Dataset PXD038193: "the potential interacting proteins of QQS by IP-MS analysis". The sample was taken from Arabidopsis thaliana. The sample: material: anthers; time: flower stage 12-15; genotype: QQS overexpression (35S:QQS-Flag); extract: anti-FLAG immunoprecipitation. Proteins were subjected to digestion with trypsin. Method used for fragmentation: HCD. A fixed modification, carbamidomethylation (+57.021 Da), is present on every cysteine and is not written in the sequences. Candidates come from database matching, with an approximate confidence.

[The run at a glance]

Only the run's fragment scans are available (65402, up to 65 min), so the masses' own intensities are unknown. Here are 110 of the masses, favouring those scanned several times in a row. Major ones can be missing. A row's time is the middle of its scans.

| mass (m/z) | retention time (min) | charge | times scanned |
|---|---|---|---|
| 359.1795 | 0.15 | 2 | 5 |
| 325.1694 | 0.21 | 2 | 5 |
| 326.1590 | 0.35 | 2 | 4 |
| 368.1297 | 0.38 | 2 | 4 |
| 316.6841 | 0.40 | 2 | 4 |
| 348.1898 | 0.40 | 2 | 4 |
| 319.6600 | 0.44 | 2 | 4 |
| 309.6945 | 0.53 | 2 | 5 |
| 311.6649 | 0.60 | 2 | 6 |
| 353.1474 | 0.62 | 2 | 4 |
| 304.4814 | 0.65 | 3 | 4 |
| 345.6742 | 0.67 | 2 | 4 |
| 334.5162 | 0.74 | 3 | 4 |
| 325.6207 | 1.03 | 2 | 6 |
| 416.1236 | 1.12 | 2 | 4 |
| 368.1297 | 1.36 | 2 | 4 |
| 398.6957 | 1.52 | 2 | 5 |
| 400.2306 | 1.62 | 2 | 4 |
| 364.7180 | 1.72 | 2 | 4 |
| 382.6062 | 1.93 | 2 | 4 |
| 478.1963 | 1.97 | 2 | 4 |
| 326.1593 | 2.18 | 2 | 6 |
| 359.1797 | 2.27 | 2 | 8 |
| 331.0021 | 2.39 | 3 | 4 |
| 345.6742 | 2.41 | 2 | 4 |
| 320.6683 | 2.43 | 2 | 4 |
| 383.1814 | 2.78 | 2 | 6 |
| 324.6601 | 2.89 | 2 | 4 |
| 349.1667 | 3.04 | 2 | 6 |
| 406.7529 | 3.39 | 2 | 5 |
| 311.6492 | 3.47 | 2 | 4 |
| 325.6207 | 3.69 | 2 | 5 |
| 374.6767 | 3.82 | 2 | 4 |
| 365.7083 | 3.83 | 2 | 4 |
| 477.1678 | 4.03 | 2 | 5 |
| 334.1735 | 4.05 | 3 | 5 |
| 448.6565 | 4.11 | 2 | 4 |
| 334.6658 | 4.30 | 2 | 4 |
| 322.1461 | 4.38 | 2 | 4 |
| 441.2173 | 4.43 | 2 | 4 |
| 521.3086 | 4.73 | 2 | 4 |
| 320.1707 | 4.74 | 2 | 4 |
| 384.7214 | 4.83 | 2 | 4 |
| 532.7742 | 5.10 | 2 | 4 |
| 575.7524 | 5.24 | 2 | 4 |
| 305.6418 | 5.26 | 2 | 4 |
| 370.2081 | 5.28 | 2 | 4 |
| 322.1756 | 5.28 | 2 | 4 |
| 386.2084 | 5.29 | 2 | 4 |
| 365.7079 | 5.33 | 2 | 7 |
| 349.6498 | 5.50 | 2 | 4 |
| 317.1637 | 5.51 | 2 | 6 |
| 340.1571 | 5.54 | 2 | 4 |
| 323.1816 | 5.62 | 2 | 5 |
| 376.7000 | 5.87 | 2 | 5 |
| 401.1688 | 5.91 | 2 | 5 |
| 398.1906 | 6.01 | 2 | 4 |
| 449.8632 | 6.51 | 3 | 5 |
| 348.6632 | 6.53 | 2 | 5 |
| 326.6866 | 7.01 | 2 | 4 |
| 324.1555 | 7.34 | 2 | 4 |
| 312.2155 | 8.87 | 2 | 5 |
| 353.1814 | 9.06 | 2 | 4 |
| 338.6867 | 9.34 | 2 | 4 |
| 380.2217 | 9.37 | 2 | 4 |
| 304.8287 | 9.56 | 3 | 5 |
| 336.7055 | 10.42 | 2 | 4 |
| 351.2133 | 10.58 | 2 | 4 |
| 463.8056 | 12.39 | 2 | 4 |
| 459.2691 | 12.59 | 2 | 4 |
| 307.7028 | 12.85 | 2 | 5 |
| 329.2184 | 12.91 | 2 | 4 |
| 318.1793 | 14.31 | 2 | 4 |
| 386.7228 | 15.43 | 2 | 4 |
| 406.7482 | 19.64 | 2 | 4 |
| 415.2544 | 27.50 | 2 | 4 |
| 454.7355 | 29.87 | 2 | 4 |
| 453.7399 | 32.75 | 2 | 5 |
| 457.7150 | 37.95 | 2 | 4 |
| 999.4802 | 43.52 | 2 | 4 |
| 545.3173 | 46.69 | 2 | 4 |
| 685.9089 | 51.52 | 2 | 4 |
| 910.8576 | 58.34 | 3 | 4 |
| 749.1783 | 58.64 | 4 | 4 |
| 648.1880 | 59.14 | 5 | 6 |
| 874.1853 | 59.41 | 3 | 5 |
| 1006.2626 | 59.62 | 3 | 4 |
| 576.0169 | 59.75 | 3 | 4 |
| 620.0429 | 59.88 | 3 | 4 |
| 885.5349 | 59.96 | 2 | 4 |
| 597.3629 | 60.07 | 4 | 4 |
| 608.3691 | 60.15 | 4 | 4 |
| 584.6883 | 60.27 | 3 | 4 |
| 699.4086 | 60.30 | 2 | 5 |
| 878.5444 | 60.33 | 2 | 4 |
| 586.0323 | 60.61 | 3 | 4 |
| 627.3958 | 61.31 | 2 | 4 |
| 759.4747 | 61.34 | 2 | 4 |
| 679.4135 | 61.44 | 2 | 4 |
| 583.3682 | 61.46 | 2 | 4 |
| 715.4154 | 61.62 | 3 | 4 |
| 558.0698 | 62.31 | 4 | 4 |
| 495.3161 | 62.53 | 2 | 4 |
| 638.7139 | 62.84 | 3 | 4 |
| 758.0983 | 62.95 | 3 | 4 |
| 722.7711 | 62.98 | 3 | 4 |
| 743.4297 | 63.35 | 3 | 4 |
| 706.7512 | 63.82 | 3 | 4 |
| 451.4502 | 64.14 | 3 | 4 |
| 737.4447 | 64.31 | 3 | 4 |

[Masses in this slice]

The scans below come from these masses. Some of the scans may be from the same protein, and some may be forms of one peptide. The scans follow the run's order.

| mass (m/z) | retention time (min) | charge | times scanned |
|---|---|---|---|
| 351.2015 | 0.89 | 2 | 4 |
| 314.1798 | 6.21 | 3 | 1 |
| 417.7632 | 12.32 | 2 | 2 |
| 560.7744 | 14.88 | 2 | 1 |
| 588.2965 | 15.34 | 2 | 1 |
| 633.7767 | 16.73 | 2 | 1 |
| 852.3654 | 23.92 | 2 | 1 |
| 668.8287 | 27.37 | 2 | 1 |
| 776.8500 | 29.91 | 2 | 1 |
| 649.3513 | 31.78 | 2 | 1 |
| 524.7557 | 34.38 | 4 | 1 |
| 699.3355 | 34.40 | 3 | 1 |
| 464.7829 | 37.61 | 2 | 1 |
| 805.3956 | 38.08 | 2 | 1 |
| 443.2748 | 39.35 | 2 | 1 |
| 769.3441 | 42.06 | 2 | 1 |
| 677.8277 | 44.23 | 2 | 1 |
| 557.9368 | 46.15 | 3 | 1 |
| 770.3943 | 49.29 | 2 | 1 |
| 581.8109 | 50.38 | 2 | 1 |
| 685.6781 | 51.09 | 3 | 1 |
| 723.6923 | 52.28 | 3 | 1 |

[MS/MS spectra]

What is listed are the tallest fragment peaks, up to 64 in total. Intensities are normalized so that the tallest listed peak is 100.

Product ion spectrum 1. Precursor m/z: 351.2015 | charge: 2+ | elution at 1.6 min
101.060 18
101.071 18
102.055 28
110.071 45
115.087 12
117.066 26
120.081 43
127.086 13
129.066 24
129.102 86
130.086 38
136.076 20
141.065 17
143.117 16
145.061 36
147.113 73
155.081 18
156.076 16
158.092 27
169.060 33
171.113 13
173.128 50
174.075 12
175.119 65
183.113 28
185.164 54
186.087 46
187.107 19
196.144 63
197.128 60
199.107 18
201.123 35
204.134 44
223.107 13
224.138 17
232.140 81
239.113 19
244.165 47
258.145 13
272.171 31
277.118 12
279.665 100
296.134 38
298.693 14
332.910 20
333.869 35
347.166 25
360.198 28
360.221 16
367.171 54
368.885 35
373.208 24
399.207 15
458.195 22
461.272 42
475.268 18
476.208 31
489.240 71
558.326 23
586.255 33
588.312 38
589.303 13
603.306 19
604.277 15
Assignment: no reliable match

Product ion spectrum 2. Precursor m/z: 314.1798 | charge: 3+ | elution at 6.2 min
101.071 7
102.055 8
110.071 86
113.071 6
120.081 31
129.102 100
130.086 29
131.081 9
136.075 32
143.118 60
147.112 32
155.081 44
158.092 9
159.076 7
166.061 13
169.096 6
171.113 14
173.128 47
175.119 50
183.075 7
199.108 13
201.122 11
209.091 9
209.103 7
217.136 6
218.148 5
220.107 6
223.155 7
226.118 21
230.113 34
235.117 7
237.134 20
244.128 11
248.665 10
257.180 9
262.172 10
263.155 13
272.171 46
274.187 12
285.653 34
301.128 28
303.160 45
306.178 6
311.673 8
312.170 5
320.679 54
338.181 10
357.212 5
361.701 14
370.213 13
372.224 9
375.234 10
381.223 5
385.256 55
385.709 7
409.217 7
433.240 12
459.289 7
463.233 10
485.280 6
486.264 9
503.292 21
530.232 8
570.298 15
Assignment: AVTVHATNK
Reliability: fairly confident
Also possible: none
Source protein: Pre-mRNA-processing factor 19 homolog 1 (PRP19A, Q94BR4)
Fragment assignments:
110.07: H immonium
129.10: y1-H2O
130.09: y1-NH3
131.08: y2++
143.12: a2
147.11: y1
171.11: b2
244.13: y2-NH3
285.65: y5++
338.18: TVH internal
385.71: y7++
409.22: TVHA internal
433.24: y4
570.30: y5

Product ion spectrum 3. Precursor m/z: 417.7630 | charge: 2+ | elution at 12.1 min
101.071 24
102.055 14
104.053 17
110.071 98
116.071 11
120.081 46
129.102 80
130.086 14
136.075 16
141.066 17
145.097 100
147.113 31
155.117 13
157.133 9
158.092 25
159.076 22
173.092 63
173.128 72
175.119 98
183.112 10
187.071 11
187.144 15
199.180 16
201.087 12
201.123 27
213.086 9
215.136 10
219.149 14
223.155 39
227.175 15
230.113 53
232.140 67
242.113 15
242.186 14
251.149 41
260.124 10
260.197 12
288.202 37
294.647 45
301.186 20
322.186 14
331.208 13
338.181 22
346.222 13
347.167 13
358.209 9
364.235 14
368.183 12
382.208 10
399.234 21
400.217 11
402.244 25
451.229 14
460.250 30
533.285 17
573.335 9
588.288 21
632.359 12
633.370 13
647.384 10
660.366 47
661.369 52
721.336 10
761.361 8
Assignment: unknown

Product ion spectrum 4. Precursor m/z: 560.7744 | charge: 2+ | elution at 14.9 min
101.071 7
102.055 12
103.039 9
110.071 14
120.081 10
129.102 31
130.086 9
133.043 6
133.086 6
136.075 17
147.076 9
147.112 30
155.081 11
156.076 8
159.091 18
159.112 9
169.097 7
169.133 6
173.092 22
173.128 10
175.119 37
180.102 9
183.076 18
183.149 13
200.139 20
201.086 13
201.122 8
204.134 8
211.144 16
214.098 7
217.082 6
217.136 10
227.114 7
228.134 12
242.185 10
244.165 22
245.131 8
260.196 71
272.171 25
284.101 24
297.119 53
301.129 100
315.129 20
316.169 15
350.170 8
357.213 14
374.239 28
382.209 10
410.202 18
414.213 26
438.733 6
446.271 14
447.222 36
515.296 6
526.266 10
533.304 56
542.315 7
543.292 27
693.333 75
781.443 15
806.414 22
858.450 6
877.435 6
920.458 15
Assignment: EANLCSSAIR
Reliability: confident
Also possible: none
Source protein: Actin-related protein 7 (ARP7, Q8L4Y5)
Fragment assignments:
102.06: a1
133.04: C(cam) immonium
173.09: a2
175.12: y1
183.08: b2-H2O
201.09: b2
297.12: b3-H2O
315.13: b3
410.20: b4-H2O
446.27: y4
515.30: y5-H2O
533.30: y5
693.33: y6
806.41: y7
920.46: y8

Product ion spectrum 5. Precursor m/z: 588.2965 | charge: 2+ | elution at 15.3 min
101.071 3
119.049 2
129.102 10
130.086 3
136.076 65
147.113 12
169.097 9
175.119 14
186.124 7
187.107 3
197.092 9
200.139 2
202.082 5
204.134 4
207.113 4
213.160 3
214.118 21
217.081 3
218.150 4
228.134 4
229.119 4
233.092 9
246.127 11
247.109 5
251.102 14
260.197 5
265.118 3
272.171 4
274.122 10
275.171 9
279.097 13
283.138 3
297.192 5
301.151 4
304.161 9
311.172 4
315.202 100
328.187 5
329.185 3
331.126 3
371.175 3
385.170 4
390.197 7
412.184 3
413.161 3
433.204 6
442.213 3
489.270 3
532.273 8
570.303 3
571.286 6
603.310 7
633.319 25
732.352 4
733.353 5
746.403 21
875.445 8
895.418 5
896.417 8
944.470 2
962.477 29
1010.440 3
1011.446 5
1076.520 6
Assignment: VNSELTVEER
Reliability: confident
Also possible: none
Source protein: 14-3-3-like protein GF14 iota (GRF12, Q9C5W6)
Fragment assignments:
175.12: y1
186.12: a2
197.09: b2-NH3
214.12: b2
283.14: b3-H2O
301.15: b3
304.16: y2
331.13: NSE internal
412.18: b4-H2O
433.20: y3
532.27: y4
633.32: y5
746.40: y6
875.45: y7
944.47: y8-H2O
962.48: y8
1076.52: y9

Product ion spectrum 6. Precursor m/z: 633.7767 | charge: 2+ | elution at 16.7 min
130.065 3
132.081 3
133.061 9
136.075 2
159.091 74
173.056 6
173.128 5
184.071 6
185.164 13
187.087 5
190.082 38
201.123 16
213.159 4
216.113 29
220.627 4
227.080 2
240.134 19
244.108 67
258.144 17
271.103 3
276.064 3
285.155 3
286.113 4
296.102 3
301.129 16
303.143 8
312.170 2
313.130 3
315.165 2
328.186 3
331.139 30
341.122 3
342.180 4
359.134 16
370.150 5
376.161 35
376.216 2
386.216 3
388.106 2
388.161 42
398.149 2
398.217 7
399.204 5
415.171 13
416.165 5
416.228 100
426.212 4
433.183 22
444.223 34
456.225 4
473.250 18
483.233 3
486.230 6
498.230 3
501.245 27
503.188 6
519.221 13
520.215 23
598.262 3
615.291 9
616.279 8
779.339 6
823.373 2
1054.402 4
Assignment: LVDCPYPCDK
Reliability: fairly confident
Also possible: none
Source protein: Pectin acetylesterase 12 (PAE12, Q9SFF6)
Fragment assignments:
136.08: Y immonium
185.16: a2
213.16: b2
328.19: b3
519.22: y4
779.34: y6
1054.40: y8

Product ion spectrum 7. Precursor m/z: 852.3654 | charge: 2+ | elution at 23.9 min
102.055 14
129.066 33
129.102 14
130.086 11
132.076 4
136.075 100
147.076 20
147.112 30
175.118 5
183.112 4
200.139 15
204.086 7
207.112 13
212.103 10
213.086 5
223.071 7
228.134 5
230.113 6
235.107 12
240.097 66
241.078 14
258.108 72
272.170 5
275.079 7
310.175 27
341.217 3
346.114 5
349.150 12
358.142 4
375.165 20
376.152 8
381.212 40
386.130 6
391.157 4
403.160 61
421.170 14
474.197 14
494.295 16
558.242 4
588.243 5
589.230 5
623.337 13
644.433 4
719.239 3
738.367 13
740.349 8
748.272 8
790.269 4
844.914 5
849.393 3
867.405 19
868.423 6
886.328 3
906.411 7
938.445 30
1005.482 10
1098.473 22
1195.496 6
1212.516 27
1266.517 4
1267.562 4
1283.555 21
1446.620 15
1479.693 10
Assignment: EQYANCAEDEIAYK
Reliability: confident
Also possible: none
Source protein: Actin-related protein 7 (ARP7, Q8L4Y5)
Fragment assignments:
102.06: a1
129.10: y1-H2O
130.09: y1-NH3
136.08: Y immonium
147.11: y1
207.11: YA-CO internal
230.11: a2
235.11: YA internal
240.10: b2-H2O
241.08: b2-NH3
258.11: b2
275.08: NC internal
310.18: y2
349.15: YAN internal
381.21: y3
403.16: b3-H2O
421.17: b3
474.20: b4-H2O
494.30: y4
588.24: b5-H2O
589.23: b5-NH3
623.34: y5
738.37: y6
748.27: b6-H2O
849.39: y7-H2O
867.41: y7
938.45: y8
1098.47: y9
1195.50: y10-NH3
1212.52: y10
1266.52: y11-NH3
1283.56: y11
1446.62: y12

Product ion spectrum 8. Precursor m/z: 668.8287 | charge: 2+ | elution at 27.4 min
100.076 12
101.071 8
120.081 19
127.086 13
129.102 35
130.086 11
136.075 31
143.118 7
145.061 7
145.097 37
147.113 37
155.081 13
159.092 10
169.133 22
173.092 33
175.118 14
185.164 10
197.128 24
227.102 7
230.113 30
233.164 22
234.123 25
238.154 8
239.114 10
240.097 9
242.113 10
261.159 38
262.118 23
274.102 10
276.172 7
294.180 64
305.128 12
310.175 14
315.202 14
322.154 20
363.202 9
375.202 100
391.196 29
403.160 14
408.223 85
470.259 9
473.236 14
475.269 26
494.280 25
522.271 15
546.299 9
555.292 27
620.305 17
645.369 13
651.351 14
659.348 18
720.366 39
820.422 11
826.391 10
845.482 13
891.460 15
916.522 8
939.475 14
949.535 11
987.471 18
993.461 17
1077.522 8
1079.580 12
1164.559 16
Assignment: ATSGEATVFYYK
Reliability: confident
Also possible: none
Source protein: 14-3-3-like protein GF14 iota (GRF12, Q9C5W6)
Fragment assignments:
120.08: F immonium
129.10: y1-H2O
130.09: y1-NH3
136.08: Y immonium
145.10: a2
147.11: y1
155.08: b2-H2O
173.09: b2
242.11: b3-H2O
274.10: SGE internal
310.18: y2
473.24: y3
620.31: y4
820.42: y6
891.46: y7
1077.52: y9
1164.56: y10

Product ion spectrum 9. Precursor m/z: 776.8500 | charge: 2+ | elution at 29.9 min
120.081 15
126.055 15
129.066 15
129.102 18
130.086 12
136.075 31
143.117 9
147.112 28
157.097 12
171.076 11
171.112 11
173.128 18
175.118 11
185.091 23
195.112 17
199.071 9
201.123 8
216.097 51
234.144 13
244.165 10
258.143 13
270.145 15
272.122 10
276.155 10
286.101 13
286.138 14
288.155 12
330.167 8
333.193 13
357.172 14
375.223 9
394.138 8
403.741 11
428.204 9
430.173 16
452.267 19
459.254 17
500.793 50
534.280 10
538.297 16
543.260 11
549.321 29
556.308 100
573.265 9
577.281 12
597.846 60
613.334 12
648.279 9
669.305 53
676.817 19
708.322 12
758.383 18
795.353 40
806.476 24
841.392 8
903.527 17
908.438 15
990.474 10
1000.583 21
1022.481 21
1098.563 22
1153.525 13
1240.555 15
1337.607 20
Assignment: TNPSMNLSMSDVEK
Reliability: confident
Also possible: none
Source protein: Actin-related protein 7 (ARP7, Q8L4Y5)
Fragment assignments:
129.10: y1-H2O
130.09: y1-NH3
147.11: y1
199.07: b2-NH3
216.10: b2
258.14: y2-H2O
276.16: y2
375.22: y3
430.17: NPSM internal
543.26: PSMNL internal
577.28: y5
669.31: y12++
708.32: y6
795.35: y7
908.44: y8
1022.48: y9
1153.53: y10
1240.56: y11
1337.61: y12
Apparently also in the isolation window: SSIAPPPPPPPPVTAK, charge 2, m/z 776.94; its peaks: b3 288.16, y8 806.48, y9 903.53, y10 1000.58

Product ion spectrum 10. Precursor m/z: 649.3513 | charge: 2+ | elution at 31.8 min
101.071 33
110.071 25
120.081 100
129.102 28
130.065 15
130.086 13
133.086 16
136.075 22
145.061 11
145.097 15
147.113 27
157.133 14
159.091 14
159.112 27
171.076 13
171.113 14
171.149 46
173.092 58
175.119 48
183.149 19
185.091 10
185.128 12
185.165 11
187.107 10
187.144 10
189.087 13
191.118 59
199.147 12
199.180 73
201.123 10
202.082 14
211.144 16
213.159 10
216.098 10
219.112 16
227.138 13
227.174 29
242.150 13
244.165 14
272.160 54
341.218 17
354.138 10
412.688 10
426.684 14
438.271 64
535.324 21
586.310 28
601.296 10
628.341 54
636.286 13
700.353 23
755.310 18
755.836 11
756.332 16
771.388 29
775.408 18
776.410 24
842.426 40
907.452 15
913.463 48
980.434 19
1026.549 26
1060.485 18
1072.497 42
Assignment: TAVLAAANPAWGR
Reliability: confident
Also possible: none
Source protein: DNA replication licensing factor MCM7 (MCM7, P43299)
Fragment assignments:
145.10: a2
159.09: W immonium
173.09: b2
175.12: y1
244.17: a3
272.16: b3
438.27: b5-H2O
586.31: y5
700.35: y6
771.39: y7
842.43: y8
913.46: y9
1026.55: y10

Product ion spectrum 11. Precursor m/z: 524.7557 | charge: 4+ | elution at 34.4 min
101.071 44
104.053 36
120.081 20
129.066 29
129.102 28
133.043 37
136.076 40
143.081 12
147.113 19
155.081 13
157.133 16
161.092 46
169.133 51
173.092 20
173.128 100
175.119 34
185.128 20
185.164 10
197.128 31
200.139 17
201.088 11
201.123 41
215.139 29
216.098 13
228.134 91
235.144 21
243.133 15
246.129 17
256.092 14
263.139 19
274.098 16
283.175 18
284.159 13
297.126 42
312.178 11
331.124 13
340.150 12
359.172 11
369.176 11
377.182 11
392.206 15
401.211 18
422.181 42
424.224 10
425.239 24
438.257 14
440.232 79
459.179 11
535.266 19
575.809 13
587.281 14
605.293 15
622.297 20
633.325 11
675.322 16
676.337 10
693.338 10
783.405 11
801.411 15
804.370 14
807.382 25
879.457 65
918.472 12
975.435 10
Assignment: GADSGAVCLDGTLPGYHLHR
Reliability: fairly confident
Also possible: none
Source protein: Pectin acetylesterase 12 (PAE12, Q9SFF6)
Fragment assignments:
101.07: a2
129.07: b2
133.04: C(cam) immonium
136.08: Y immonium
175.12: y1
216.10: a3
228.13: GAV internal
312.18: y2
331.12: b4
440.23: y7++
459.18: b6
575.81: y10++
633.33: y11++
879.46: y7

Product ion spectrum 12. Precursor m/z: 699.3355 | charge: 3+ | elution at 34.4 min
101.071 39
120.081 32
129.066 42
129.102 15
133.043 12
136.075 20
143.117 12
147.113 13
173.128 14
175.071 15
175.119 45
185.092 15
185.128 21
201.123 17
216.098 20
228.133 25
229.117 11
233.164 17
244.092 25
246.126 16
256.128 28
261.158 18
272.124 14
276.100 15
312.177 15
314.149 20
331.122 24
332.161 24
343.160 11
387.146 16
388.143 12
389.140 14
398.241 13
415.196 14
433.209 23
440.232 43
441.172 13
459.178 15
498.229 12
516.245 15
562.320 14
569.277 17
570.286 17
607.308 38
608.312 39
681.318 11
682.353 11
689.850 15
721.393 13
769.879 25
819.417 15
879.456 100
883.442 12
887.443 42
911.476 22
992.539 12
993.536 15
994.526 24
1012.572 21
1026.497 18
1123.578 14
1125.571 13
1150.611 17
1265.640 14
The same neutral mass as scan 11, at another charge and at about the same time. Shared peaks include scan 11's b2, b4, b6, y1, y2, y7 and y7++.
Assignment: GADSGAVCLDGTLPGYHLHR
Reliability: confident
Also possible: none
Source protein: Pectin acetylesterase 12 (PAE12, Q9SFF6)
Fragment assignments:
101.07: a2
129.07: b2
133.04: C(cam) immonium
136.08: Y immonium
175.12: y1
216.10: a3
228.13: GAV internal
244.09: b3
312.18: y2
331.12: b4
388.14: b5
440.23: y7++
441.17: b6-H2O
459.18: b6
562.32: y4
769.88: y13++
819.42: y14++
879.46: y7
883.44: y16++
992.54: y8
1150.61: y10
1265.64: y11

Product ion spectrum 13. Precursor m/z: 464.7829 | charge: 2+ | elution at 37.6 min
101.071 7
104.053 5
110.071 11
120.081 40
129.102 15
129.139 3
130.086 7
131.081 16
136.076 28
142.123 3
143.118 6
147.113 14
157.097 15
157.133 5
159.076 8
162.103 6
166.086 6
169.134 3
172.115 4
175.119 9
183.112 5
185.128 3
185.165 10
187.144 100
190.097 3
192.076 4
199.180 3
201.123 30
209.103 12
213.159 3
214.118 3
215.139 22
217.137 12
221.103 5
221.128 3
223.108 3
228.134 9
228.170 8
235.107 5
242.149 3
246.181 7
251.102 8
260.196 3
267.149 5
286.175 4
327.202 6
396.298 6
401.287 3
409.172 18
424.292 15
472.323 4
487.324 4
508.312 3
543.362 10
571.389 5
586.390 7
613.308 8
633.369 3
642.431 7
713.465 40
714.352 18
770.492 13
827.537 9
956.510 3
Assignment: SAGGLAAILR
Reliability: confident
Also possible: none
Source protein: Pectin acetylesterase 12 (PAE12, Q9SFF6)
Fragment assignments:
131.08: a2
159.08: b2
175.12: y1
401.29: y3
472.32: y4
543.36: y5
713.47: y7
770.49: y8

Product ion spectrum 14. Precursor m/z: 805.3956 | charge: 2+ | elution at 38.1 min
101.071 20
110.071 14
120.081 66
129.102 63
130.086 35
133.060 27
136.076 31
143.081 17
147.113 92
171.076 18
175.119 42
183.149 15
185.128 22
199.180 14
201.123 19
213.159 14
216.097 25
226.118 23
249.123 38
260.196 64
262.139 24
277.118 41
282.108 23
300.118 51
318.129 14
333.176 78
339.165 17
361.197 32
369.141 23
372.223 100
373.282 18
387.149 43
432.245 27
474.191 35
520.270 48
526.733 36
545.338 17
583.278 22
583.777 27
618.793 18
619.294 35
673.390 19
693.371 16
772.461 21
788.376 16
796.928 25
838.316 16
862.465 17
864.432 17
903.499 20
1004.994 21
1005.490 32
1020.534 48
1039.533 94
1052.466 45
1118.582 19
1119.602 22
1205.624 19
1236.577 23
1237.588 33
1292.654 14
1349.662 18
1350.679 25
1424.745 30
Assignment: (+42.01)-SSTSSSQMVQLVADK
Reliability: fairly confident
Also possible: none
Source protein: Geranylgeranyl transferase type-2 subunit beta 1 (RGTB1, Q84J75)
Fragment assignments:
101.07: Q immonium
129.10: y1-H2O
130.09: y1-NH3
147.11: y1
262.14: y2
300.12: b3-H2O
318.13: b3
333.18: y3
387.15: b4-H2O
432.25: y4
474.19: b5-H2O
545.34: y5
673.39: y6
772.46: y7
838.32: b8
903.50: y8
1118.58: y10
1205.62: y11
1292.65: y12
Apparently also in the isolation window: NPRPLDEDDIALLK, charge 2, m/z 804.93; its peaks: y2 260.20, y3 373.28, b6 693.37, b9 1052.47, b11 1236.58, b12 1349.66

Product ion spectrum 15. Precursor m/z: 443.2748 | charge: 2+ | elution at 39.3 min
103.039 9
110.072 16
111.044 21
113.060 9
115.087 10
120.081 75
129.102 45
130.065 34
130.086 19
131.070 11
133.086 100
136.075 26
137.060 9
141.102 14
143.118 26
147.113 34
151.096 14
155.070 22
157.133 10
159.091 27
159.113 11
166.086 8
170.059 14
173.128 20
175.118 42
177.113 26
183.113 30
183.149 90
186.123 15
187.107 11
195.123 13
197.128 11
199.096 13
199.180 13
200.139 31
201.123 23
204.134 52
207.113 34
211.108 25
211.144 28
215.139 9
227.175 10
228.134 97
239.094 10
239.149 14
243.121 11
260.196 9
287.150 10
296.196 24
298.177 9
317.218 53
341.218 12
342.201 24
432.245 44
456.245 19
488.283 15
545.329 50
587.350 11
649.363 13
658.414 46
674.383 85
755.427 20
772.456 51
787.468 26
Assignment: INILDIGK
Reliability: tentative
Also possible: LNIIDGLK [tentative]
Source protein: Geranylgeranyl transferase type-2 subunit beta 1 (RGTB1, Q84J75), if the peptide is right
Fragment assignments (top candidate):
129.10: y1-H2O
130.09: y1-NH3
147.11: y1
186.12: y2-H2O
187.11: y2-NH3
200.14: a2
204.13: y2
211.11: b2-NH3
228.13: b2
317.22: y3
341.22: b3
342.20: ILD internal
432.25: y4
456.25: NILD internal
545.33: y5
658.41: y6
755.43: y7-NH3
772.46: y7

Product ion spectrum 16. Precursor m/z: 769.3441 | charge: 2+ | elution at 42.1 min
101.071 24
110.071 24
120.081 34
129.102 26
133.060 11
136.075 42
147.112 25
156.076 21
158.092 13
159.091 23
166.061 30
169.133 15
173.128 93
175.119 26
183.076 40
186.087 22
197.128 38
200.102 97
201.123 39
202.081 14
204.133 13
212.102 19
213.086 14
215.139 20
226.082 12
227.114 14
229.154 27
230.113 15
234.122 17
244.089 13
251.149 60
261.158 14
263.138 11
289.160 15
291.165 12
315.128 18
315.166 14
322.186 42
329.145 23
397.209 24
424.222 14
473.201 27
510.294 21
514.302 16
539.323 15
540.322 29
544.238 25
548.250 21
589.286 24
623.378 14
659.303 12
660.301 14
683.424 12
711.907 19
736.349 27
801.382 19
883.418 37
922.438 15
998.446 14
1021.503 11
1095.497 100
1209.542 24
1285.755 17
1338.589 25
Assignment: AQENPDFFNWNR
Reliability: confident
Also possible: none
Source protein: Pectin acetylesterase 12 (PAE12, Q9SFF6) (or a close relative)
Fragment assignments:
101.07: Q immonium
120.08: F immonium
158.09: y1-NH3
159.09: W immonium
175.12: y1
183.08: b2-NH3
200.10: b2
289.16: y2
329.15: b3
548.25: y8++
589.29: y4
736.35: y5
883.42: y6
998.45: y7
1095.50: y8
1209.54: y9
1338.59: y10

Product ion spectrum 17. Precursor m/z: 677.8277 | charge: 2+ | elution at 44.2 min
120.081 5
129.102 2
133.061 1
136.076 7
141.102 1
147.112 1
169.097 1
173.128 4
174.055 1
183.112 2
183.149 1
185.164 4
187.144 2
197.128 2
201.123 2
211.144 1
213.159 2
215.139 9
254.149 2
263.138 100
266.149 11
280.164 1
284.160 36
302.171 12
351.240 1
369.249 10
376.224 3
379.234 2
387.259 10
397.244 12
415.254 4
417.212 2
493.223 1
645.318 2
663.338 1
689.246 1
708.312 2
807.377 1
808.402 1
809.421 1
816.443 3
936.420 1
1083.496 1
Assignment: ASLFEVSQWCK
Reliability: fairly confident
Also possible: none
Source protein: ATP synthase protein YMF19 (YMF19, P93303)
Fragment assignments:
120.08: F immonium
129.10: y1-H2O
147.11: y1
254.15: b3-H2O
493.22: y3
708.31: y5
807.38: y6
936.42: y7
1083.50: y8

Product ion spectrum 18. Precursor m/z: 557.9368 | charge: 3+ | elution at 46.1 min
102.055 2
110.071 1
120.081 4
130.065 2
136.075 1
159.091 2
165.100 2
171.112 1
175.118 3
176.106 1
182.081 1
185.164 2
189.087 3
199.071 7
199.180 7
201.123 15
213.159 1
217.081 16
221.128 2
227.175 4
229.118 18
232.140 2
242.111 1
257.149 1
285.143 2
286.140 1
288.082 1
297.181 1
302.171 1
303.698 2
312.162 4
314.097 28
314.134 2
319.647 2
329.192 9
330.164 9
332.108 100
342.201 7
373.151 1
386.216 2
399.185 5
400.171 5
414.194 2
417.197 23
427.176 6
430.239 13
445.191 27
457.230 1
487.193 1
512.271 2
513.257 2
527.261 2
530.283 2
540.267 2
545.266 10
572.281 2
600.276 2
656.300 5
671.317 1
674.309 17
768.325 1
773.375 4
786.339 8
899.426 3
Assignment: IGDQWADLVEDTPGR
Reliability: confident
Also possible: none
Source protein: Vegetative storage protein 1 (VSP1, O49195) (or a close relative)
Fragment assignments:
102.06: E immonium
159.09: W immonium
165.10: y3++
171.11: b2
175.12: y1
232.14: y2
286.14: b3
314.13: DTP internal
329.19: y3
342.20: LVE internal
373.15: WAD internal
414.19: b4
430.24: y4
445.19: VEDT internal
457.23: DLVE internal
487.19: GDQW internal
527.26: y5-H2O
545.27: y5
572.28: a5
600.28: b5
656.30: y6-H2O
671.32: b6
674.31: y6
768.33: b7-H2O
773.38: y7
786.34: b7
899.43: b8

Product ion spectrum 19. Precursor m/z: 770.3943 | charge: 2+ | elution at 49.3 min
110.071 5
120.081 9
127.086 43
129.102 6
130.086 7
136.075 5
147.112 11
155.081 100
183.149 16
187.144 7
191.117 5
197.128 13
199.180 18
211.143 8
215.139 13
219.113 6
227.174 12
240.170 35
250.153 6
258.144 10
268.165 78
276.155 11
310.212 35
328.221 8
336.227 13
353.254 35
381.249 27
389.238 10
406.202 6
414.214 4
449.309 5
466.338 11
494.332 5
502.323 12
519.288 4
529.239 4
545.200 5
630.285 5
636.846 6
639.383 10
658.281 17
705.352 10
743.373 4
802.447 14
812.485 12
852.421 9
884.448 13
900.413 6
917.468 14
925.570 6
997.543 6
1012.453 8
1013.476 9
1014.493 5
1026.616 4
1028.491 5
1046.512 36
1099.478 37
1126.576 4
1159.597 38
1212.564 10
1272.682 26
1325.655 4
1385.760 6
Assignment: ITLISCFGEISGSR
Reliability: confident
Also possible: none
Source protein: ATP synthase protein YMF19 (YMF19, P93303)
Fragment assignments:
120.08: F immonium
187.14: a2
197.13: b2-H2O
215.14: b2
310.21: b3-H2O
328.22: b3
406.20: y4
519.29: y5
705.35: y7
852.42: y8
1012.45: y9
1099.48: y10
1212.56: y11
1325.66: y12

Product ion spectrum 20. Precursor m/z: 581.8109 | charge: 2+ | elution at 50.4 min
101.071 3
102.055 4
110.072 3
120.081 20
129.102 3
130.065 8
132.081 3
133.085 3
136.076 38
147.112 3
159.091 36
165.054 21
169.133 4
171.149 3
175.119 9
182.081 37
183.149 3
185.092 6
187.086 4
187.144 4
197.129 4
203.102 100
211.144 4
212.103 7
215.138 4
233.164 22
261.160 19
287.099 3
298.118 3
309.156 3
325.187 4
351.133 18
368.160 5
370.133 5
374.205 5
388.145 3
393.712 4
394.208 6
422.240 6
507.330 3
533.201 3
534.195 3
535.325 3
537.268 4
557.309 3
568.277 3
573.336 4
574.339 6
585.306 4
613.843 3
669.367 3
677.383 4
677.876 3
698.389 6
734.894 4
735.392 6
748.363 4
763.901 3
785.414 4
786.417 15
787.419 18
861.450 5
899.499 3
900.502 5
Assignment: LPNPLYYVPS
Reliability: confident
Also possible: none
Source protein: Vegetative storage protein 1 (VSP1, O49195) (or a close relative)
Fragment assignments:
136.08: Y immonium
183.15: a2
185.09: y2-H2O
203.10: y2
211.14: b2
309.16: PNP internal
325.19: b3
374.21: PLY internal
422.24: b4
507.33: a5
535.33: b5
537.27: PLYY internal
585.31: PNPLY internal
698.39: b6
748.36: PNPLYY internal
861.45: b7

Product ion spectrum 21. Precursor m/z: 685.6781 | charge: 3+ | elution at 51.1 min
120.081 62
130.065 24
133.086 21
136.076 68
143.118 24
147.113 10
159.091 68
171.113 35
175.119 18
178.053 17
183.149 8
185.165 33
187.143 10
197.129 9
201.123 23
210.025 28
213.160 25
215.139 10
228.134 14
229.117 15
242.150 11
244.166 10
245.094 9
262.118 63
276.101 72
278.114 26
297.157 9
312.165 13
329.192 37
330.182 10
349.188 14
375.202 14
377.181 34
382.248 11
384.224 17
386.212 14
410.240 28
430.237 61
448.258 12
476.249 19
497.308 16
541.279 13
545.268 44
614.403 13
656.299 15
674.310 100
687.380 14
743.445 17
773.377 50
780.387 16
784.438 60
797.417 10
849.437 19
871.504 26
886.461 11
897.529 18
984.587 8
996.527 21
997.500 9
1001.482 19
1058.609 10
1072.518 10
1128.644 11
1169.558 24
Compared with scan 18, this peptide measures about 383.22 Da heavier. Recurring here: scan 18's y1, y3, y4, y5, y6 and y7. Moved by the same mass: that scan's b4 to 797.42 (b8 here), b7 to 1169.56 (b11 here).
Assignment: IVGNIGDQWADLVEDTPGR
Reliability: confident
Also possible: none
Source protein: Vegetative storage protein 1 (VSP1, O49195) (or a close relative)
Fragment assignments:
159.09: W immonium
175.12: y1
185.17: a2
213.16: b2
312.17: y3-NH3
329.19: y3
384.22: b4
430.24: y4
497.31: b5
545.27: y5
656.30: y6-H2O
674.31: y6
773.38: y7
780.39: b8-NH3
797.42: b8
886.46: y8
1001.48: y9
1072.52: y10
1169.56: b11

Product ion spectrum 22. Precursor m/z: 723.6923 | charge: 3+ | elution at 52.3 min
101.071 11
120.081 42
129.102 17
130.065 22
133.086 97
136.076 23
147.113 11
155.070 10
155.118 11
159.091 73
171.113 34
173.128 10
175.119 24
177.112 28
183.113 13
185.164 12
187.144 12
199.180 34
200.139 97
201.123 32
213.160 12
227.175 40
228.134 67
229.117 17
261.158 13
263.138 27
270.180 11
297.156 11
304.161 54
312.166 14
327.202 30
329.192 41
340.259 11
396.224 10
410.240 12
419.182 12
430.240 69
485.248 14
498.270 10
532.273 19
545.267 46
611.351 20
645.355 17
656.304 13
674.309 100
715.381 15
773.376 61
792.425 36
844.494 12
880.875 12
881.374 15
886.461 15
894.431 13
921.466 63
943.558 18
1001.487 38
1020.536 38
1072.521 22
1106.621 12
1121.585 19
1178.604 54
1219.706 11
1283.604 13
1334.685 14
Against scan 21, this peptide measures about 114.04 Da heavier. The peaks in common include scan 21's y3, y4, y5, y6, y7, y8, y9 and y10. Moved by the same mass: scan 21's b2 to 327.20 (b3 here), b4 to 498.27 (b5 here), b5 to 611.35 (b6 here), b11 to 1283.60 (b12 here).
Assignment: NIVGNIGDQWADLVEDTPGR
Reliability: confident
Also possible: none
Source protein: Vegetative storage protein 1 (VSP1, O49195) (or a close relative)
Fragment assignments:
101.07: Q immonium
159.09: W immonium
171.11: IG internal
175.12: y1
185.16: IV-CO internal
200.14: a2
201.12: DL-CO internal
213.16: IV internal
228.13: b2
229.12: DL internal
270.18: IVG internal
312.17: y3-NH3
327.20: b3
329.19: y3
430.24: y4
498.27: b5
545.27: y5
611.35: b6
656.30: y6-H2O
674.31: y6
773.38: y7
886.46: y8
894.43: b9-NH3
1001.49: y9
1072.52: y10
1283.60: b12

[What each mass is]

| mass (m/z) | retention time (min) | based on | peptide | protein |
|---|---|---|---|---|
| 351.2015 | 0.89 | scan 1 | unknown | - |
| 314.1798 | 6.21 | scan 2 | AVTVHATNK | PRP19A |
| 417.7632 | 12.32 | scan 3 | unknown | - |
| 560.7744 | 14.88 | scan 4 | EANLCSSAIR | ARP7 |
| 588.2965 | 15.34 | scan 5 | VNSELTVEER | GRF12 |
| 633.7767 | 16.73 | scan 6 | LVDCPYPCDK | PAE12 |
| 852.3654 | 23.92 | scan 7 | EQYANCAEDEIAYK | ARP7 |
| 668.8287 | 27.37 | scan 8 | ATSGEATVFYYK | GRF12 |
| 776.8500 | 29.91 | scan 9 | TNPSMNLSMSDVEK | ARP7 |
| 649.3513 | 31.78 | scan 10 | TAVLAAANPAWGR | MCM7 |
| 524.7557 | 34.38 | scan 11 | GADSGAVCLDGTLPGYHLHR | PAE12 |
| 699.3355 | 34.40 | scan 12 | GADSGAVCLDGTLPGYHLHR | PAE12 |
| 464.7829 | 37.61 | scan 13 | SAGGLAAILR | PAE12 |
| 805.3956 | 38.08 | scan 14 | (+42.01)-SSTSSSQMVQLVADK | RGTB1 |
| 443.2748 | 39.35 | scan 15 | INILDIGK (uncertain) | RGTB1, if the peptide is right |
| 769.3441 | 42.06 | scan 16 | AQENPDFFNWNR | PAE12 (or a close relative) |
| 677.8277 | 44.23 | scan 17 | ASLFEVSQWCK | YMF19 |
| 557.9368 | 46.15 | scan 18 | IGDQWADLVEDTPGR | VSP1 (or a close relative) |
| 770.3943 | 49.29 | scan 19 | ITLISCFGEISGSR | YMF19 |
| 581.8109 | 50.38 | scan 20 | LPNPLYYVPS | VSP1 (or a close relative) |
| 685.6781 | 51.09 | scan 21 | IVGNIGDQWADLVEDTPGR | VSP1 (or a close relative) |
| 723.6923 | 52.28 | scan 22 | NIVGNIGDQWADLVEDTPGR | VSP1 (or a close relative) |

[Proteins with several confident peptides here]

- Scans 4, 7 and 9: 3 peptides of Actin-related protein 7 (ARP7, Q8L4Y5). These scans cover residues 184-197, 200-213 and 299-308 of its 363 residues.
- Scans 5 and 8: 2 peptides of 14-3-3-like protein GF14 iota (GRF12, Q9C5W6). These scans cover residues 39-48 and 118-129 of its 268 residues.
- Scans 6, 11, 12, 13 and 16: 4 peptides of Pectin acetylesterase 12 (PAE12, Q9SFF6). These scans cover residues 60-79, 132-143, 197-206 and 398-407 of its 415 residues. 1 of the peptides could also come from a close relative.
- Scans 17 and 19: 2 peptides of ATP synthase protein YMF19 (YMF19, P93303). These scans cover residues 80-90 and 101-114 of its 158 residues.
- Scans 18, 20, 21 and 22: 4 peptides of Vegetative storage protein 1 (VSP1, O49195). These scans cover residues 238-257 and 261-270 of its 270 residues. Each could also come from a close relative.